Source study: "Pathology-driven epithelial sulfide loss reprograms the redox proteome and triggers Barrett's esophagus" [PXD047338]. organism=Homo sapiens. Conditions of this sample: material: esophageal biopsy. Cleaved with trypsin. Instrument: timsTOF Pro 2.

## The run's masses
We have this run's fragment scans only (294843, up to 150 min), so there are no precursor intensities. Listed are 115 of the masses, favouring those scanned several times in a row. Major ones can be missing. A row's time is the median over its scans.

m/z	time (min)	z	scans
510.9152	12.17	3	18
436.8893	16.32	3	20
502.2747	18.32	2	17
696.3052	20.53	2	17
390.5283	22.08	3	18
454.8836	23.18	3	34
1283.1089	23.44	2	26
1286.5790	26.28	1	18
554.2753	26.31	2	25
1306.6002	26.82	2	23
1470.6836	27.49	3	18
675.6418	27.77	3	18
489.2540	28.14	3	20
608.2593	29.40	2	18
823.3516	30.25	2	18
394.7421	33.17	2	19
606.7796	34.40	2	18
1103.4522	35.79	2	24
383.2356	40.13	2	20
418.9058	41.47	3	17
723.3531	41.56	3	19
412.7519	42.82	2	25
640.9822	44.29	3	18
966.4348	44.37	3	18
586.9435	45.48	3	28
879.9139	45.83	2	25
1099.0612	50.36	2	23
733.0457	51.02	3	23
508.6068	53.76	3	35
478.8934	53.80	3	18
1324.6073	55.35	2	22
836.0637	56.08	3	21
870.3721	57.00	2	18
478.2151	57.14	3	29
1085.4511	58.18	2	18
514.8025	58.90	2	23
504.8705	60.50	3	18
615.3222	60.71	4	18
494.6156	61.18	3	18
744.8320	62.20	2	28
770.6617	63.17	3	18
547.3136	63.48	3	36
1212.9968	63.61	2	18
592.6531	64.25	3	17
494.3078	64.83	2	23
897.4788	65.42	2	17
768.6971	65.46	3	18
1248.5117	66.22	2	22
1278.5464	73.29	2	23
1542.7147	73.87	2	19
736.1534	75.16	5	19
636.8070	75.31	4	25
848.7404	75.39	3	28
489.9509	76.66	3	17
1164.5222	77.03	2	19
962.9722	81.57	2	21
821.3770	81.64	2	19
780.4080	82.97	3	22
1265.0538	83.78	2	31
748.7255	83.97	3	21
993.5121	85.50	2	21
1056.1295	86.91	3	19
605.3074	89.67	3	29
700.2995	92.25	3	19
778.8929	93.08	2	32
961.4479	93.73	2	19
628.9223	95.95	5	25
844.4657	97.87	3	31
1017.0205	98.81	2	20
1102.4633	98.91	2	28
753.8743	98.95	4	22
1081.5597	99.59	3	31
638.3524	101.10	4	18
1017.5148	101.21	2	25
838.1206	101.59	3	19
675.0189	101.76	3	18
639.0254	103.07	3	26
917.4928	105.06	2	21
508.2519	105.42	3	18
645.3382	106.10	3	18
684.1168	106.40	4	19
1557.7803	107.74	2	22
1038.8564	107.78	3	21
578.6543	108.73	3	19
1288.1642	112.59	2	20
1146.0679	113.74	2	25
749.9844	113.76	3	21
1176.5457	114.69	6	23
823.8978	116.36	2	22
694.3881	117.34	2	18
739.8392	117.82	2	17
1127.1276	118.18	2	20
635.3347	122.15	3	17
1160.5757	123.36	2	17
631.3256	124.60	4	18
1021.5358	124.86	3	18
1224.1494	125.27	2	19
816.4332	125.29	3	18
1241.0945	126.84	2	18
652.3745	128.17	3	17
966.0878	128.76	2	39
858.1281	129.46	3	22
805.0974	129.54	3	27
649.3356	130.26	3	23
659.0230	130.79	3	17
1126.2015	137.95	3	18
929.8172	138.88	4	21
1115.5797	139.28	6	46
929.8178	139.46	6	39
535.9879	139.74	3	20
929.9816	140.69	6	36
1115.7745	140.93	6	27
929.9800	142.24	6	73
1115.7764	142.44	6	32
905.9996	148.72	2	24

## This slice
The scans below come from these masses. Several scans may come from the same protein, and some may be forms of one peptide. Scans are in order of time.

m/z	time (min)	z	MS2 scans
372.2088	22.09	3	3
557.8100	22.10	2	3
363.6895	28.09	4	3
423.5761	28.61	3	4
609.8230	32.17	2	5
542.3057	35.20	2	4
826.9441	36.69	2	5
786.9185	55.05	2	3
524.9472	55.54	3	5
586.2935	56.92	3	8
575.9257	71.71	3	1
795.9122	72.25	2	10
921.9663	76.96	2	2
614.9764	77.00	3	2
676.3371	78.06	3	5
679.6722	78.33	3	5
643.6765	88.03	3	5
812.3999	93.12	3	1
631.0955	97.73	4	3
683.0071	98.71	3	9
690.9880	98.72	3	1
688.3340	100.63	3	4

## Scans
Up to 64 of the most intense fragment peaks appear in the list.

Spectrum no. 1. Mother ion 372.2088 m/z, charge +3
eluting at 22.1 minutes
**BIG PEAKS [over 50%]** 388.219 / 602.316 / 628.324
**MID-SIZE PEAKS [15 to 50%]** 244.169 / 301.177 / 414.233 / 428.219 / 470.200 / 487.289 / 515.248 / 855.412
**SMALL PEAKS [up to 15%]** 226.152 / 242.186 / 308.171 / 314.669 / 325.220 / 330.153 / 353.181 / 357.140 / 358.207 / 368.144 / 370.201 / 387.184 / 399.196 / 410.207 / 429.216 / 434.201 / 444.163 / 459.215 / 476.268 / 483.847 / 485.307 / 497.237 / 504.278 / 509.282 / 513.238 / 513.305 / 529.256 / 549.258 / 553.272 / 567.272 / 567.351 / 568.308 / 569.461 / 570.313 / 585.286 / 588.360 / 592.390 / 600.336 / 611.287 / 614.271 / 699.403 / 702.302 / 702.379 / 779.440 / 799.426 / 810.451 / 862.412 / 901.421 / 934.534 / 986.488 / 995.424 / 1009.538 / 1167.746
Match: LKGDVDVSGPK
Reliability: near certain
Protein: Neuroblast differentiation-associated protein AHNAK (AHNAK, Q09666)
Marked peaks: 244.17 (y2), 388.22 (y4), 487.29 (y5), 602.32 (y6), 242.19 (b2), 414.23 (b4), 513.31 (b5), 628.32 (b6), 314.67 (b6^2), 585.29 (y6-NH3), 855.41 (y9-H2O), 428.22 (y9-H2O^2), 485.31 (a5), 600.34 (a6)

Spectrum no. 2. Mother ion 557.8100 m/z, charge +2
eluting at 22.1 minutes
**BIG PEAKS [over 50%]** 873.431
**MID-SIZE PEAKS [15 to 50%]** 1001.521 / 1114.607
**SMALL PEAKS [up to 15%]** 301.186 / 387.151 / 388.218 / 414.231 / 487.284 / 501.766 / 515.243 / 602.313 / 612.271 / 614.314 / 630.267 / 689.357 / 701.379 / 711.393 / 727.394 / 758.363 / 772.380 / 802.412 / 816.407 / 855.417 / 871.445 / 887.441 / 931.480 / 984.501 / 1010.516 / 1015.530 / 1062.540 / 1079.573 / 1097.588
The same neutral mass as scan 1, in a different charge state and at about the same time. Recurring here: scan 1's b4, y4, y5 and y6.
Match: LKGDVDVSGPK
Reliability: near certain
Protein: Neuroblast differentiation-associated protein AHNAK (AHNAK, Q09666)
Marked peaks: 301.19 (y3), 388.22 (y4), 487.28 (y5), 602.31 (y6), 701.38 (y7), 816.41 (y8), 873.43 (y9), 1001.52 (y10), 414.23 (b4), 727.39 (b7), 871.45 (b9), 855.42 (y9-H2O), 984.50 (y10-NH3), 1114.61 (p), 387.15 (int. GDVD)

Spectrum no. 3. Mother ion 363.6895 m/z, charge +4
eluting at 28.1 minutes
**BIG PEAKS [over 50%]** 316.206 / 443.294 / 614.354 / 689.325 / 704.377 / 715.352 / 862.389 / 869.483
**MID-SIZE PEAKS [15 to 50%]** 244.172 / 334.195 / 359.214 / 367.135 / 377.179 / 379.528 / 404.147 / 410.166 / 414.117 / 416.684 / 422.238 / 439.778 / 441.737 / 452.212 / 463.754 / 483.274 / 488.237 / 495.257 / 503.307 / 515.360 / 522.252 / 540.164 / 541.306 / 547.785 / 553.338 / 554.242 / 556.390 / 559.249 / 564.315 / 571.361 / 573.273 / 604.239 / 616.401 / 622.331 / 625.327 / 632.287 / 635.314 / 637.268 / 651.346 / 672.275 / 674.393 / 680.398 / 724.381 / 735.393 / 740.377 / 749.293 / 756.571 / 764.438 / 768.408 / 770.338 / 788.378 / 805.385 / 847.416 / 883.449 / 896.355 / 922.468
Match: FKM(ox)PDM(ox)NIKAPK
Reliability: toss-up
Protein: Neuroblast differentiation-associated protein AHNAK (AHNAK, Q09666), if the peptide is right
Marked peaks: 443.29 (y4), 556.39 (y5), 896.36 (b7)

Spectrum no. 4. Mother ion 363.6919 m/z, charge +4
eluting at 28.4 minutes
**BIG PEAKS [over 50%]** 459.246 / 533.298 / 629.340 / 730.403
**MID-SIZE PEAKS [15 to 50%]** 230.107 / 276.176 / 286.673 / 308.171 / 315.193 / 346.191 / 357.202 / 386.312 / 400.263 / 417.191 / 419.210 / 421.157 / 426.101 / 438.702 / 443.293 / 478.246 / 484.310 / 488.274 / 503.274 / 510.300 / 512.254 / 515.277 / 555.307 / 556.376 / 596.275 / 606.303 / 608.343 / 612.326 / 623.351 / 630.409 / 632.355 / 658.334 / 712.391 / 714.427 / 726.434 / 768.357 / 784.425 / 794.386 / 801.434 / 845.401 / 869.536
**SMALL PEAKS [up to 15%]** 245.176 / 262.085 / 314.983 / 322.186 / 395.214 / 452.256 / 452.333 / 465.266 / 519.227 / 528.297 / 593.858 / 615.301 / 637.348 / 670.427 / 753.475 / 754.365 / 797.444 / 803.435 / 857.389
Match: FKM(ox)PDM(ox)NIKAPK
Reliability: very likely
Protein: Neuroblast differentiation-associated protein AHNAK (AHNAK, Q09666)
Marked peaks: 443.29 (y4), 556.38 (y5), 670.43 (y6), 515.28 (y9^2), 276.18 (b2), 596.28 (b10-NH3^2), 395.21 (a3)

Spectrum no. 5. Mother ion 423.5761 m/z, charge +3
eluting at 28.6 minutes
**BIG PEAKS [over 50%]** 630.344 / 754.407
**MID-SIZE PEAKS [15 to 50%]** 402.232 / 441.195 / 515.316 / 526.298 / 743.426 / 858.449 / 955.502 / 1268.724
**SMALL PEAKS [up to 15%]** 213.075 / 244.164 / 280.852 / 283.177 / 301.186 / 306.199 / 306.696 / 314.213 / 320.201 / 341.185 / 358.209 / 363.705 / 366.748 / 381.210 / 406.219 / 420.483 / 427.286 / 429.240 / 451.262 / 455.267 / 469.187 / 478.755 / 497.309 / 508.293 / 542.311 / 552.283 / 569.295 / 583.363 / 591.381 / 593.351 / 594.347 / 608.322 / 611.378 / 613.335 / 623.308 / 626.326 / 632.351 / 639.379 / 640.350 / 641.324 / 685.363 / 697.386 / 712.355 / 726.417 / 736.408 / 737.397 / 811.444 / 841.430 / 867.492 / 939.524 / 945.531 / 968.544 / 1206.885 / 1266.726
Match: GKKPDIDITGPK
Reliability: near certain
Protein: Neuroblast differentiation-associated protein AHNAK (AHNAK, Q09666)
Marked peaks: 244.16 (y2), 301.19 (y3), 402.23 (y4), 515.32 (y5), 630.34 (y6), 743.43 (y7), 858.45 (y8), 955.50 (y9), 542.31 (y10^2), 314.21 (b3), 526.30 (b5), 639.38 (b6), 754.41 (b7), 867.49 (b8), 968.54 (b9), 283.18 (y3-H2O), 497.31 (y5-H2O), 363.71 (y7-NH3^2), 841.43 (y8-NH3), 508.29 (b5-H2O), 736.41 (b7-H2O), 1268.72 (p), 441.20 (int. PDID)

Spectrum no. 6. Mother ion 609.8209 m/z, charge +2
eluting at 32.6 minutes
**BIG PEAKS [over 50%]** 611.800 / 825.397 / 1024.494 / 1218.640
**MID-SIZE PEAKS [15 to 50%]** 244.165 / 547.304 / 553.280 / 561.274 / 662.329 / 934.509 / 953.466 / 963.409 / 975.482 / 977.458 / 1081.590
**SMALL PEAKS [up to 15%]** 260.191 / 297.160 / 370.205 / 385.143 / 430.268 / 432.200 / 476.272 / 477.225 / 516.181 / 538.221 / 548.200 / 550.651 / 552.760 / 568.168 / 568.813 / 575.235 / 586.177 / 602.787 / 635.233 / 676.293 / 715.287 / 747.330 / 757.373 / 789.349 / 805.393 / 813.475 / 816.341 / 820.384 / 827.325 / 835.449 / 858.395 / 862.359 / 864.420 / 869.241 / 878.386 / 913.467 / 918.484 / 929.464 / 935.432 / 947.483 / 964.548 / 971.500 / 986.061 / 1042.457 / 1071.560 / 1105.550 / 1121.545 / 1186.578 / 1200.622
Match: IKGDM(ox)DISVPK
Reliability: near certain
Protein: Neuroblast differentiation-associated protein AHNAK (AHNAK, Q09666)
Marked peaks: 244.17 (y2), 430.27 (y4), 977.46 (y9), 1105.55 (y10), 553.28 (y10^2), 561.27 (b5), 676.29 (b6), 975.48 (b9), 858.40 (b8-H2O), 947.48 (a9), 1218.64 (p)

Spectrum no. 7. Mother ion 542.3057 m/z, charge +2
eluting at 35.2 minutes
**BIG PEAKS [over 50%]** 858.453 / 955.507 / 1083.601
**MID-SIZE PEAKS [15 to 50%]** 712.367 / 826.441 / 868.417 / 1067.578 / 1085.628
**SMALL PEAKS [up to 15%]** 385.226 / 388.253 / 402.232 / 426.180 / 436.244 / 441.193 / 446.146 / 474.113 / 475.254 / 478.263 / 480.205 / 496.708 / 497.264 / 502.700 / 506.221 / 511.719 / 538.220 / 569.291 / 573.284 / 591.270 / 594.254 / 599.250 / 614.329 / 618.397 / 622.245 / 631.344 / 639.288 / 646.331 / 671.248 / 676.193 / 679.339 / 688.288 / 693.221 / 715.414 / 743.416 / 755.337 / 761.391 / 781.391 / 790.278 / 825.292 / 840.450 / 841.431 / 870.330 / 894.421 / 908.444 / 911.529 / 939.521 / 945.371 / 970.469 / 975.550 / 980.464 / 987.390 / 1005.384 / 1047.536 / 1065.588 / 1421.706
Against scan 5, this peptide measures about 185.11 Da lighter. The peaks in common include that scan's y4, y7, y8 and y9. Moved by the same mass: that scan's b7 to 569.29 (b5 here).
Match: KPDIDITGPK
Reliability: near certain
Protein: Neuroblast differentiation-associated protein AHNAK (AHNAK, Q09666)
Marked peaks: 402.23 (y4), 743.42 (y7), 858.45 (y8), 955.51 (y9), 478.26 (y9^2), 569.29 (b5), 840.45 (b8), 841.43 (y8-NH3), 1083.60 (p), 441.19 (int. PDID)

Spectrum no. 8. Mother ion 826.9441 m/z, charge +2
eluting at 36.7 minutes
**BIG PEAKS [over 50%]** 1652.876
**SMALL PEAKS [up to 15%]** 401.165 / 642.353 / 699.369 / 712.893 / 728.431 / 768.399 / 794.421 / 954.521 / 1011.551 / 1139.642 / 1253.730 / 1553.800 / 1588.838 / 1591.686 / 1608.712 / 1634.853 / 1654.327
Match: VEGDLKGPEADIKGPK
Reliability: very likely
Protein: Neuroblast differentiation-associated protein AHNAK (AHNAK, Q09666)
Marked peaks: 728.43 (y7), 954.52 (y9), 1011.55 (y10), 1139.64 (y11), 712.89 (y14^2), 1553.80 (y15), 401.17 (b4), 642.35 (b6), 699.37 (b7), 768.40 (y15-H2O^2)

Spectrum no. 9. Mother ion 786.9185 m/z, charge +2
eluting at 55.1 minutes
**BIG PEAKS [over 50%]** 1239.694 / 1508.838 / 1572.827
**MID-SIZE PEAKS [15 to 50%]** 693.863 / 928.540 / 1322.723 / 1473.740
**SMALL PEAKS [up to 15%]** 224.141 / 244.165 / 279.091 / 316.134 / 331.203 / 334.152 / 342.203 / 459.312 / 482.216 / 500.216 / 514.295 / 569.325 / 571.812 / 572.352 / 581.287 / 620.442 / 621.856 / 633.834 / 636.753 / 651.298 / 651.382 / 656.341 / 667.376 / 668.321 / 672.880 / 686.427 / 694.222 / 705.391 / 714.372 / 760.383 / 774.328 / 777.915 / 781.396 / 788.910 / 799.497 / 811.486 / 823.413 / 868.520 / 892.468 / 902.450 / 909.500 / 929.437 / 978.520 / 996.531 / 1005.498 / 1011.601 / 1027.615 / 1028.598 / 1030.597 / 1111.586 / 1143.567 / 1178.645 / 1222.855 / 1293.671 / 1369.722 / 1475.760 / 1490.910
Match: VSM(ox)PDVELNLKSPK
Reliability: near certain
Protein: Neuroblast differentiation-associated protein AHNAK (AHNAK, Q09666)
Marked peaks: 244.17 (y2), 331.20 (y3), 686.43 (y6), 799.50 (y7), 928.54 (y8), 1027.62 (y9), 1239.69 (y11), 693.86 (y12^2), 1473.74 (y13), 774.33 (b7), 1322.72 (y12-CH4SO), 1369.72 (y12-NH3), 316.13 (b3-H2O), 581.29 (b6-CH4SO), 823.41 (b8-CH4SO), 656.34 (b12-H2O^2), 777.92 (p-H2O^2), 1572.83 (p), 342.20 (int. VEL), 668.32 (int. PDVELN)

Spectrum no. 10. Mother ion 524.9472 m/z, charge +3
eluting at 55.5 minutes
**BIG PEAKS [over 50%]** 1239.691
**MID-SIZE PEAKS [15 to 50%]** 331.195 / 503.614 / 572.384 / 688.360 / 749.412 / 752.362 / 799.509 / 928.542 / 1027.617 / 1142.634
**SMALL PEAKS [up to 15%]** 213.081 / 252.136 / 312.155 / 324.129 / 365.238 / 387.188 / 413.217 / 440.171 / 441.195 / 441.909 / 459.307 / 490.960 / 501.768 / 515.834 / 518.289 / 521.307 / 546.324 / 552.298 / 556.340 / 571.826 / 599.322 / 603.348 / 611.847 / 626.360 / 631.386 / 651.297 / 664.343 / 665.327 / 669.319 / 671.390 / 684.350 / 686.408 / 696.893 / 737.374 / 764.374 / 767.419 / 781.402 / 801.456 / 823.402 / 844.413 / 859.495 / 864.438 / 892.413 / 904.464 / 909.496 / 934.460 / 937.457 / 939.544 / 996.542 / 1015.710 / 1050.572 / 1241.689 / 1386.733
The same neutral mass as scan 9, in a different charge state and at about the same time. Shared peaks include scan 9's y3, y7, y8, y9 and y11.
Match: VSM(ox)PDVELNLKSPK
Reliability: near certain
Protein: Neuroblast differentiation-associated protein AHNAK (AHNAK, Q09666)
Marked peaks: 331.20 (y3), 572.38 (y5), 686.41 (y6), 799.51 (y7), 928.54 (y8), 1027.62 (y9), 1142.63 (y10), 571.83 (y10^2), 1239.69 (y11), 1386.73 (y12), 737.37 (y13^2), 665.33 (b12^2), 611.85 (y11-NH3^2), 937.46 (b9-CH4SO), 503.61 (p-CH4SO^3), 312.16 (int. PDV), 441.20 (int. PDVE)

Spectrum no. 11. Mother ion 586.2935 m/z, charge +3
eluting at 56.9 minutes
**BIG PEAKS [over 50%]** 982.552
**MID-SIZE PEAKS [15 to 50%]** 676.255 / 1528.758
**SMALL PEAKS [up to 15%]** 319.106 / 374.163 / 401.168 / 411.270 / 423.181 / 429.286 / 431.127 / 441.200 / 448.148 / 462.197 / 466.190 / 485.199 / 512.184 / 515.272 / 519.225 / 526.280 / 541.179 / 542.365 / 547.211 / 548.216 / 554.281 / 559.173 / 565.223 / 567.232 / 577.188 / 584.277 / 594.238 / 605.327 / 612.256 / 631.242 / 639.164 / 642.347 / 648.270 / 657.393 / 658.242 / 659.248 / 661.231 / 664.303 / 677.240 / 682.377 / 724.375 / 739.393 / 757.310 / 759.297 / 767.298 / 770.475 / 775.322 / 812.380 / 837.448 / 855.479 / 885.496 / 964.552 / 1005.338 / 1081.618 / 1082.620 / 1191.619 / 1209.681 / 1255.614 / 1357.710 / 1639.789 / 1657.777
Match: VEGDM(ox)QVPDLDIKGPK
Reliability: near certain
Protein: Neuroblast differentiation-associated protein AHNAK (AHNAK, Q09666)
Marked peaks: 429.29 (y4), 542.37 (y5), 657.39 (y6), 770.48 (y7), 885.50 (y8), 982.55 (y9), 1081.62 (y10), 1209.68 (y11), 1528.76 (y14), 401.17 (b4), 676.26 (b6), 775.32 (b7), 411.27 (y4-H2O), 964.55 (y9-H2O), 1639.79 (y15-H2O), 612.26 (b6-CH4SO), 658.24 (b6-H2O), 757.31 (b7-H2O), 448.15 (int. GDM(ox)Q), 554.28 (int. PDLDI), 682.38 (int. PDLDIK)

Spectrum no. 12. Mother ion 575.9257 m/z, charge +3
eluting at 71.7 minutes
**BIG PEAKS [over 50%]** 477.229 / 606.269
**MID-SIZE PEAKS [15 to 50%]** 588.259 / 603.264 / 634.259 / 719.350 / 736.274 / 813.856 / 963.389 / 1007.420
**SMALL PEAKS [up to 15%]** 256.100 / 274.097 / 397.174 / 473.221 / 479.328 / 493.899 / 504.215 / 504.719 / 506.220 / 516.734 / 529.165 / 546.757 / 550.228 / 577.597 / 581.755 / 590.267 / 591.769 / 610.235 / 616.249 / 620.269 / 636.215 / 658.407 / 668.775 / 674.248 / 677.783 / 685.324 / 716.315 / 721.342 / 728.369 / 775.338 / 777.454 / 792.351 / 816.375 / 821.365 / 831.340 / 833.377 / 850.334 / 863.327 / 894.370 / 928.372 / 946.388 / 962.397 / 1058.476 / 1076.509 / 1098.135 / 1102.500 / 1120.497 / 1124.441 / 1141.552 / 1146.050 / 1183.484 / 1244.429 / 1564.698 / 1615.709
Match: VDIDTPDINIEGSEGK plus an aluminium ion in place of three protons (+23.958 Da), site not determined
Reliability: toss-up
Protein: Neuroblast differentiation-associated protein AHNAK (AHNAK, Q09666), if the peptide is right
Marked peaks: 477.23 (y5), 606.27 (y6), 719.35 (y7), 591.77 (y11^2), 813.86 (y15^2), 1007.42 (b9), 1120.50 (b10), 588.26 (y6-H2O), 816.38 (y8-NH3), 1102.50 (b10-H2O)

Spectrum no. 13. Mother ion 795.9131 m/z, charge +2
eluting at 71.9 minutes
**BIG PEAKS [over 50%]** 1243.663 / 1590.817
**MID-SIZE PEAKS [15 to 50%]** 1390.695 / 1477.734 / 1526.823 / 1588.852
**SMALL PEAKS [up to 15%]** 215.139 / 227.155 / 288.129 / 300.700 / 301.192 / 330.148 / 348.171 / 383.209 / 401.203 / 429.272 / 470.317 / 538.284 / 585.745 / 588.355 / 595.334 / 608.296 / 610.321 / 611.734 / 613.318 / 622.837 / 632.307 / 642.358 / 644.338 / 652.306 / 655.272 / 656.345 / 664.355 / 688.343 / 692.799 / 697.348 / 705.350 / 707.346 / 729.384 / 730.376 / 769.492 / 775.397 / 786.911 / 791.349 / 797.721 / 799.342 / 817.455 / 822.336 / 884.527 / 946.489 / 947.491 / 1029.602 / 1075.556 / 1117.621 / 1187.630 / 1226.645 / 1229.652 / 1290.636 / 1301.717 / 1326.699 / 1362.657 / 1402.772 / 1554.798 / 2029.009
Match: ISM(ox)PDFDLNLKGPK
Reliability: very likely
Protein: Neuroblast differentiation-associated protein AHNAK (AHNAK, Q09666)
Marked peaks: 301.19 (y3), 769.49 (y7), 884.53 (y8), 1243.66 (y11), 1390.70 (y12), 1477.73 (y13), 822.34 (b7), 1290.64 (b11), 1226.65 (y11-NH3), 1326.70 (y12-CH4SO), 730.38 (y13-H2O^2), 330.15 (b3-H2O), 786.91 (p-H2O^2), 1590.82 (p)

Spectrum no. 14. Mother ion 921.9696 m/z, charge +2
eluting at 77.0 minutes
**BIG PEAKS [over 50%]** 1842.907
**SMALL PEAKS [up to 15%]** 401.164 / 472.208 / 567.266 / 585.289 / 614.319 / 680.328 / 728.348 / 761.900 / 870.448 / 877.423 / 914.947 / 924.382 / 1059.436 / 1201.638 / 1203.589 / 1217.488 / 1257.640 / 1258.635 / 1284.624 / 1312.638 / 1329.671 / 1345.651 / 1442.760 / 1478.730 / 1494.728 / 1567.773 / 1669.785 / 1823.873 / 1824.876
Match: GDLDIAGPNLEGDFKGPK
Reliability: toss-up
Protein: Neuroblast differentiation-associated protein AHNAK (AHNAK, Q09666), if the peptide is right
Marked peaks: 1258.64 (y12), 1329.67 (y13), 1442.76 (y14), 401.16 (b4), 585.29 (b6), 1312.64 (y13-NH3), 567.27 (b6-H2O), 1842.91 (p)

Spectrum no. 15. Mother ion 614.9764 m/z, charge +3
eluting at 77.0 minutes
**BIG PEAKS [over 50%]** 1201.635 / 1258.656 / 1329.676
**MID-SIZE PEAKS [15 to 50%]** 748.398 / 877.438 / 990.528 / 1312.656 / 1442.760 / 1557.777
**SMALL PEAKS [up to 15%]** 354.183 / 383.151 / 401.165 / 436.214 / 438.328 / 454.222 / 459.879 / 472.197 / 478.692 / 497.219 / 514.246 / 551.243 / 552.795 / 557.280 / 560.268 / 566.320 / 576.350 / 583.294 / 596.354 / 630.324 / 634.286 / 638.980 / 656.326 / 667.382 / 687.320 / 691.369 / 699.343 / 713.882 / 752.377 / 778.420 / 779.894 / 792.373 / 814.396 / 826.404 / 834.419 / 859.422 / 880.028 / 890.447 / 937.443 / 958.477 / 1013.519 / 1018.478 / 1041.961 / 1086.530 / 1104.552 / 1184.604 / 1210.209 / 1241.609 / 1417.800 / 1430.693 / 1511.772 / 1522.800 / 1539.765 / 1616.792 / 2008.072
Match: GDLDIAGPNLEGDFKGPK
Reliability: near certain
Protein: Neuroblast differentiation-associated protein AHNAK (AHNAK, Q09666)
Marked peaks: 576.35 (y5), 691.37 (y6), 748.40 (y7), 877.44 (y8), 990.53 (y9), 1104.55 (y10), 552.80 (y10^2), 1201.64 (y11), 1258.66 (y12), 1329.68 (y13), 1442.76 (y14), 1557.78 (y15), 401.17 (b4), 514.25 (b5), 859.42 (y8-H2O), 1184.60 (y11-NH3), 1241.61 (y12-NH3), 1312.66 (y13-NH3), 656.33 (y13-H2O^2), 1539.77 (y15-H2O), 383.15 (b4-H2O)

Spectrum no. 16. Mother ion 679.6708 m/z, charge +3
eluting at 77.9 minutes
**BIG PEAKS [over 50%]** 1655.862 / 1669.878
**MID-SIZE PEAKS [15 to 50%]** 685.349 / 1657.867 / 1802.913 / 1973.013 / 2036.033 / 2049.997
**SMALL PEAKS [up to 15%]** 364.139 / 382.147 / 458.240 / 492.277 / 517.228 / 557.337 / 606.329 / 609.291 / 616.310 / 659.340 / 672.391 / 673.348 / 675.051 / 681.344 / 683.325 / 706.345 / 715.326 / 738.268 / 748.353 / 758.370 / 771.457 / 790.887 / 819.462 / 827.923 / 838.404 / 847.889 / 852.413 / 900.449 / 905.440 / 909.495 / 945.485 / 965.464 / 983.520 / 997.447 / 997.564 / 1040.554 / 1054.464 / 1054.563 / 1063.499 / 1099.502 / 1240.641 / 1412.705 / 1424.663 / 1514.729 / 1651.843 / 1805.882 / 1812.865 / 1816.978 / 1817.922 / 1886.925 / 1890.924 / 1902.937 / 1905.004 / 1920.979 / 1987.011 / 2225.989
Match: FSM(ox)PGFKGEGPDVDVTLPK
Reliability: very likely
Protein: Neuroblast differentiation-associated protein AHNAK (AHNAK, Q09666)
Marked peaks: 672.39 (y6), 771.46 (y7), 492.28 (y9^2), 1040.55 (y10), 1655.86 (y16), 1802.91 (y17), 945.49 (y18^2), 382.15 (b3), 997.45 (b9), 1054.46 (b10), 1890.92 (b18), 364.14 (b3-H2O), 616.31 (int. PGFKGE)

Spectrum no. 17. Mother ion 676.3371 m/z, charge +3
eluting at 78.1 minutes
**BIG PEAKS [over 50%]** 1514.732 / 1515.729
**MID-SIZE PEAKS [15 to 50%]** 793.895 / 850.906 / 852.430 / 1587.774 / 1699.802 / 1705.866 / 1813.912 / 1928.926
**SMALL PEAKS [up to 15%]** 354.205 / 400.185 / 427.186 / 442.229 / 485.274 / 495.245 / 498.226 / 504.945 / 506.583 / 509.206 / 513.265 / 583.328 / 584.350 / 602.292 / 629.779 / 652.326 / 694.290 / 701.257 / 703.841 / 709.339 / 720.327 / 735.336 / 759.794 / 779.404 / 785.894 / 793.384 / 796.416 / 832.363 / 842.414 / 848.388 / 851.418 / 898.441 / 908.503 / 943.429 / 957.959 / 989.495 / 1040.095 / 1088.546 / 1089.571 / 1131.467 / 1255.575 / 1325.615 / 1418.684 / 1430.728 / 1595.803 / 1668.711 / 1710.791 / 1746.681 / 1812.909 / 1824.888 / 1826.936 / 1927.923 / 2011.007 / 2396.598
Match: VDINAPDVDVHGPDWHLK
Reliability: near certain
Protein: Neuroblast differentiation-associated protein AHNAK (AHNAK, Q09666)
Marked peaks: 583.33 (y4), 852.43 (y7), 989.50 (y8), 495.25 (y8^2), 1088.55 (y9), 602.29 (y10^2), 709.34 (y12^2), 1514.73 (y13), 793.38 (y14^2), 1699.80 (y15), 1812.91 (y16), 1927.92 (y17), 442.23 (b4), 513.27 (b5), 898.44 (y16-NH3^2), 1515.73 (y13 13C)

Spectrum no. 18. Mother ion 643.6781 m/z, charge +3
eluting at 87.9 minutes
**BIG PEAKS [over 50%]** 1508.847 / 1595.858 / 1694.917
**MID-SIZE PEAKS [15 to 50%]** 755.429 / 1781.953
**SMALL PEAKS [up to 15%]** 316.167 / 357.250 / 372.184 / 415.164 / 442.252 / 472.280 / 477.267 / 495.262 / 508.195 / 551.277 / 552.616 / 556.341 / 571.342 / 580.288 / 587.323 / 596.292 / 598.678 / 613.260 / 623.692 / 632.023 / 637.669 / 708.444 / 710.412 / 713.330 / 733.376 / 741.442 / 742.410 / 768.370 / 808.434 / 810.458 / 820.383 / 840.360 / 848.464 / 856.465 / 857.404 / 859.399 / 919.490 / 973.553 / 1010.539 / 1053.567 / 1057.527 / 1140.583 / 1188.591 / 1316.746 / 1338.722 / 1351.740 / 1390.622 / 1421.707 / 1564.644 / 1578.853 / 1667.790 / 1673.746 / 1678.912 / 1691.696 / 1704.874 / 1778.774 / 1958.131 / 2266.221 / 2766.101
Match: FSVSGLKAEGPDVAVDLPK
Reliability: near certain
Protein: Neuroblast differentiation-associated protein AHNAK (AHNAK, Q09666)
Marked peaks: 357.25 (y3), 472.28 (y4), 571.34 (y5), 741.44 (y7), 856.47 (y8), 477.27 (y9^2), 1010.54 (y10), 1338.72 (y13), 1508.85 (y15), 1595.86 (y16), 1694.92 (y17), 1781.95 (y18), 919.49 (b9), 1188.59 (b12), 1578.85 (y16-NH3), 316.17 (b3-H2O), 637.67 (p-H2O^3)

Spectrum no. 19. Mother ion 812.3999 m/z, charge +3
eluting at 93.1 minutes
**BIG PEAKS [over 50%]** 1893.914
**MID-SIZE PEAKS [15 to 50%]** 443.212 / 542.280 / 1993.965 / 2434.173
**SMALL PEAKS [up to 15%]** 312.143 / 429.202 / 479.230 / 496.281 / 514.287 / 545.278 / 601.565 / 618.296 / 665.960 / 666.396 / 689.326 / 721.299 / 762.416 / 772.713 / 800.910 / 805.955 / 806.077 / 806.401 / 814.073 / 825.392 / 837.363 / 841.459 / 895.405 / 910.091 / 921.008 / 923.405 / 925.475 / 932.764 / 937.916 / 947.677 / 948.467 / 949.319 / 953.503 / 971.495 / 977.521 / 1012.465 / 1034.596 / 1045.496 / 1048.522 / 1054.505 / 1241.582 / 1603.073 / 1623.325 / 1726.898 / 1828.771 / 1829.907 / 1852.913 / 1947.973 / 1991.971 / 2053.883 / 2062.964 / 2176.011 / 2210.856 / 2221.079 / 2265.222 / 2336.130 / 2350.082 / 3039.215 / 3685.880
Match: VDIDVPDVDVQGPDW(ox)HLKM(ox)PK
Reliability: long shot
Protein: Neuroblast differentiation-associated protein AHNAK (AHNAK, Q09666), if the peptide is right
Marked peaks: 971.50 (y7), 1893.91 (y16), 1054.51 (y18^2), 2221.08 (y19), 2336.13 (y20), 443.21 (b4), 542.28 (b5), 1829.91 (y16-CH4SO), 1045.50 (y18-H2O^2), 514.29 (a5), 806.40 (p-H2O^3)

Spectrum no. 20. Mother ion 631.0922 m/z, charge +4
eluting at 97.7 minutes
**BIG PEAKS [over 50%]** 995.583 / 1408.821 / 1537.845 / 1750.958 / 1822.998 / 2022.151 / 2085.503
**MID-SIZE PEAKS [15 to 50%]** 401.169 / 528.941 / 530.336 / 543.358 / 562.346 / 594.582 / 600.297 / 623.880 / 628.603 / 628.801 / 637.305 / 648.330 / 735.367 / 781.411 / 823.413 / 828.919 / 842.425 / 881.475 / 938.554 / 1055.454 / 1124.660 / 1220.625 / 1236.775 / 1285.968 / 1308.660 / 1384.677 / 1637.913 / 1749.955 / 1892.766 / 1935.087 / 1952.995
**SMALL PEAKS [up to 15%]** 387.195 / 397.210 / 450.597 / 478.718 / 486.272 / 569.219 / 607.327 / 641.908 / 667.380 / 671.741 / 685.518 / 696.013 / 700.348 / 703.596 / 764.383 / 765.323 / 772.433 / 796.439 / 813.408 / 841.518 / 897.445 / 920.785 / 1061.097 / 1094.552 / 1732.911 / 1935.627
Match: GEVDVSLANVEGDLKGPALDIKGPK
Reliability: near certain
Protein: Neuroblast differentiation-associated protein AHNAK (AHNAK, Q09666)
Marked peaks: 841.52 (y8), 938.55 (y9), 995.58 (y10), 562.35 (y11^2), 1236.78 (y12), 1408.82 (y14), 1537.85 (y15), 1750.96 (y17), 1935.09 (y19), 2022.15 (y20), 1061.10 (y21^2), 401.17 (b4), 700.35 (b7), 397.21 (int. PALD)

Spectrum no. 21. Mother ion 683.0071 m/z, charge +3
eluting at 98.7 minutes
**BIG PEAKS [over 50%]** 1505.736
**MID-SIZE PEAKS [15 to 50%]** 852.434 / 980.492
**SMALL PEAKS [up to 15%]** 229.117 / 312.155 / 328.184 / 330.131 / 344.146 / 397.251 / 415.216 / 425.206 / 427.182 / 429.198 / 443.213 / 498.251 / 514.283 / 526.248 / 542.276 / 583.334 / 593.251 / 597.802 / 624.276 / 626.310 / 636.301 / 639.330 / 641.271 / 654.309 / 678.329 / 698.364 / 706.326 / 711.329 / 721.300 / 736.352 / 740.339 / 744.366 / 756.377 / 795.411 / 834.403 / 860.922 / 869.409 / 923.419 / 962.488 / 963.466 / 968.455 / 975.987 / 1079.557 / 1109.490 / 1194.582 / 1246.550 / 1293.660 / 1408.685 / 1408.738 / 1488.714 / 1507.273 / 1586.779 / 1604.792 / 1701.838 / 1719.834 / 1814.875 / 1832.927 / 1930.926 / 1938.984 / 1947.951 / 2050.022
Match: VDIDVPDVDVQGPDWHLK
Reliability: near certain
Protein: Neuroblast differentiation-associated protein AHNAK (AHNAK, Q09666)
Marked peaks: 397.25 (y3), 583.33 (y4), 698.36 (y5), 795.41 (y6), 852.43 (y7), 980.49 (y8), 1079.56 (y9), 1194.58 (y10), 597.80 (y10^2), 1293.66 (y11), 1408.69 (y12), 1505.74 (y13), 1604.79 (y14), 1719.83 (y15), 1832.93 (y16), 1947.95 (y17), 328.18 (b3), 443.21 (b4), 542.28 (b5), 639.33 (b6), 968.46 (b9), 962.49 (y8-H2O), 963.47 (y8-NH3), 1488.71 (y13-NH3), 744.37 (y13-H2O^2), 1586.78 (y14-H2O), 1701.84 (y15-H2O), 1814.88 (y16-H2O), 1930.93 (y17-NH3), 425.21 (b4-H2O), 736.35 (b7-H2O), 415.22 (a4), 514.28 (a5), 229.12 (int. DI), 312.16 (int. DVP), 330.13 (int. DVD), 344.15 (int. DID), 427.18 (int. DVPD), 429.20 (int. DVDV), 526.25 (int. PDVDV), 654.31 (int. PDVDVQ)

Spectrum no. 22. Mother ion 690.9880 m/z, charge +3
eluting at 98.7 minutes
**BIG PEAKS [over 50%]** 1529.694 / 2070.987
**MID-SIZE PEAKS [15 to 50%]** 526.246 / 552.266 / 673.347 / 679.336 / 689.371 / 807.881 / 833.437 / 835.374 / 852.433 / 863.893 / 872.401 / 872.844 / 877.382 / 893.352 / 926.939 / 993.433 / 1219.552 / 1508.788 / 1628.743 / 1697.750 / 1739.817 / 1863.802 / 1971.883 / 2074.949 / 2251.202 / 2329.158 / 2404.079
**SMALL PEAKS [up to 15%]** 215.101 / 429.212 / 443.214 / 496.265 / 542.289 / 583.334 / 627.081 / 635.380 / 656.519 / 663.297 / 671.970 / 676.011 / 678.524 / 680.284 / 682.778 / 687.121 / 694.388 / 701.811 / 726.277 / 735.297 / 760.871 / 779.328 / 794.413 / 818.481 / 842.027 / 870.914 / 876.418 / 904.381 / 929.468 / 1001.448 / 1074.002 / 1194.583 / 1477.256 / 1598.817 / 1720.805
Match: VDIDVPDVDVQGPDWHLK, carrying an aluminium ion in place of three protons (+23.958 Da) at an undetermined site
Reliability: toss-up
Protein: Neuroblast differentiation-associated protein AHNAK (AHNAK, Q09666), if the peptide is right
Marked peaks: 583.33 (y4), 852.43 (y7), 1194.58 (y10), 1529.69 (y13), 1628.74 (y14), 872.40 (y15^2), 1971.88 (y17), 215.10 (b2), 443.21 (b4), 542.29 (b5), 877.38 (b8), 1219.55 (b11), 863.89 (y15-NH3^2)

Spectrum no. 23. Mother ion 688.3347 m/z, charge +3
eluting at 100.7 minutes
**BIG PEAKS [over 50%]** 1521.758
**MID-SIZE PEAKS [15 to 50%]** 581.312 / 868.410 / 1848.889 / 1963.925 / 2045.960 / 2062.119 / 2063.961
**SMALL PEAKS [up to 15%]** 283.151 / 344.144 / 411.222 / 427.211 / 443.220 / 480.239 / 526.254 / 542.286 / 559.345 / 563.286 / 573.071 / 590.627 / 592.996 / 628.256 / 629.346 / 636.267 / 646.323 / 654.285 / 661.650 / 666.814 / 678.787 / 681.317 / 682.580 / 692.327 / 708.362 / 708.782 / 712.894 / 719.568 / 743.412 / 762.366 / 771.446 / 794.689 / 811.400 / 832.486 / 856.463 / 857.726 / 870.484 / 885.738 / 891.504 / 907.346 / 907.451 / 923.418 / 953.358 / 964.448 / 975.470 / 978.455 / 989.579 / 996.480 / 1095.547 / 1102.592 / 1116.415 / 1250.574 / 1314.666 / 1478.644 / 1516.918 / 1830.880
Match: VDIDVPDVDVQGPDW(ox)HLK
Reliability: long shot
Protein: Neuroblast differentiation-associated protein AHNAK (AHNAK, Q09666), if the peptide is right
Marked peaks: 811.40 (y6), 996.48 (y8), 1095.55 (y9), 868.41 (y15^2), 1848.89 (y16), 1963.93 (y17), 542.29 (b5), 581.31 (y4-H2O), 978.46 (y8-H2O), 646.32 (y11-H2O^2), 1830.88 (y16-H2O), 344.14 (int. DID), 411.22 (int. VPDV)

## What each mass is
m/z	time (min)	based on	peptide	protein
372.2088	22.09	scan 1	LKGDVDVSGPK	AHNAK
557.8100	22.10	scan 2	LKGDVDVSGPK	AHNAK
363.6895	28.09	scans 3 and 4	FKM(ox)PDM(ox)NIKAPK	AHNAK
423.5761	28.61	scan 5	GKKPDIDITGPK	AHNAK
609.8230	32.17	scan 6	IKGDM(ox)DISVPK	AHNAK
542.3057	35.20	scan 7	KPDIDITGPK	AHNAK
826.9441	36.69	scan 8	VEGDLKGPEADIKGPK	AHNAK
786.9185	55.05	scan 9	VSM(ox)PDVELNLKSPK	AHNAK
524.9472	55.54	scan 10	VSM(ox)PDVELNLKSPK	AHNAK
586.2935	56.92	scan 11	VEGDM(ox)QVPDLDIKGPK	AHNAK
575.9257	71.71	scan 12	VDIDTPDINIEGSEGK plus an aluminium ion in place of three protons (+23.958 Da), site not determined (only a guess)	AHNAK, if the peptide is right
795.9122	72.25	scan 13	ISM(ox)PDFDLNLKGPK	AHNAK
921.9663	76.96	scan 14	GDLDIAGPNLEGDFKGPK (uncertain)	AHNAK, if the peptide is right
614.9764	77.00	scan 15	GDLDIAGPNLEGDFKGPK	AHNAK
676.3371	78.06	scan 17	VDINAPDVDVHGPDWHLK	AHNAK
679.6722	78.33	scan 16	FSM(ox)PGFKGEGPDVDVTLPK	AHNAK
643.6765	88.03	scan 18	FSVSGLKAEGPDVAVDLPK	AHNAK
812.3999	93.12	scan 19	VDIDVPDVDVQGPDW(ox)HLKM(ox)PK (only a guess)	AHNAK, if the peptide is right
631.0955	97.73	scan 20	GEVDVSLANVEGDLKGPALDIKGPK	AHNAK
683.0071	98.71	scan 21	VDIDVPDVDVQGPDWHLK	AHNAK
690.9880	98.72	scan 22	VDIDVPDVDVQGPDWHLK + an aluminium ion in place of three protons (+23.958 Da) (site open) (only a guess)	AHNAK, if the peptide is right
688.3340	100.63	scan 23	VDIDVPDVDVQGPDW(ox)HLK (only a guess)	AHNAK, if the peptide is right

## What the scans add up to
- Scans 1, 2, 4, 5, 6, 7, 8, 9, 10, 11, 13, 15, 16, 17, 18, 20 and 21: 15 peptides of Neuroblast differentiation-associated protein AHNAK (AHNAK, Q09666). These scans cover residues 3235-3259, 3307-3317, 3373-3384, 3415-3428, 3431-3448, 3482-3500, 3531-3542, 3584-3601, 3671-3684, 3898-3913, 4170-4187, 4324-4342, 4533-4543 and 4746-4761 of its 5890 residues. Scans 3, 12, 14, 19, 22 and 23 may belong here too.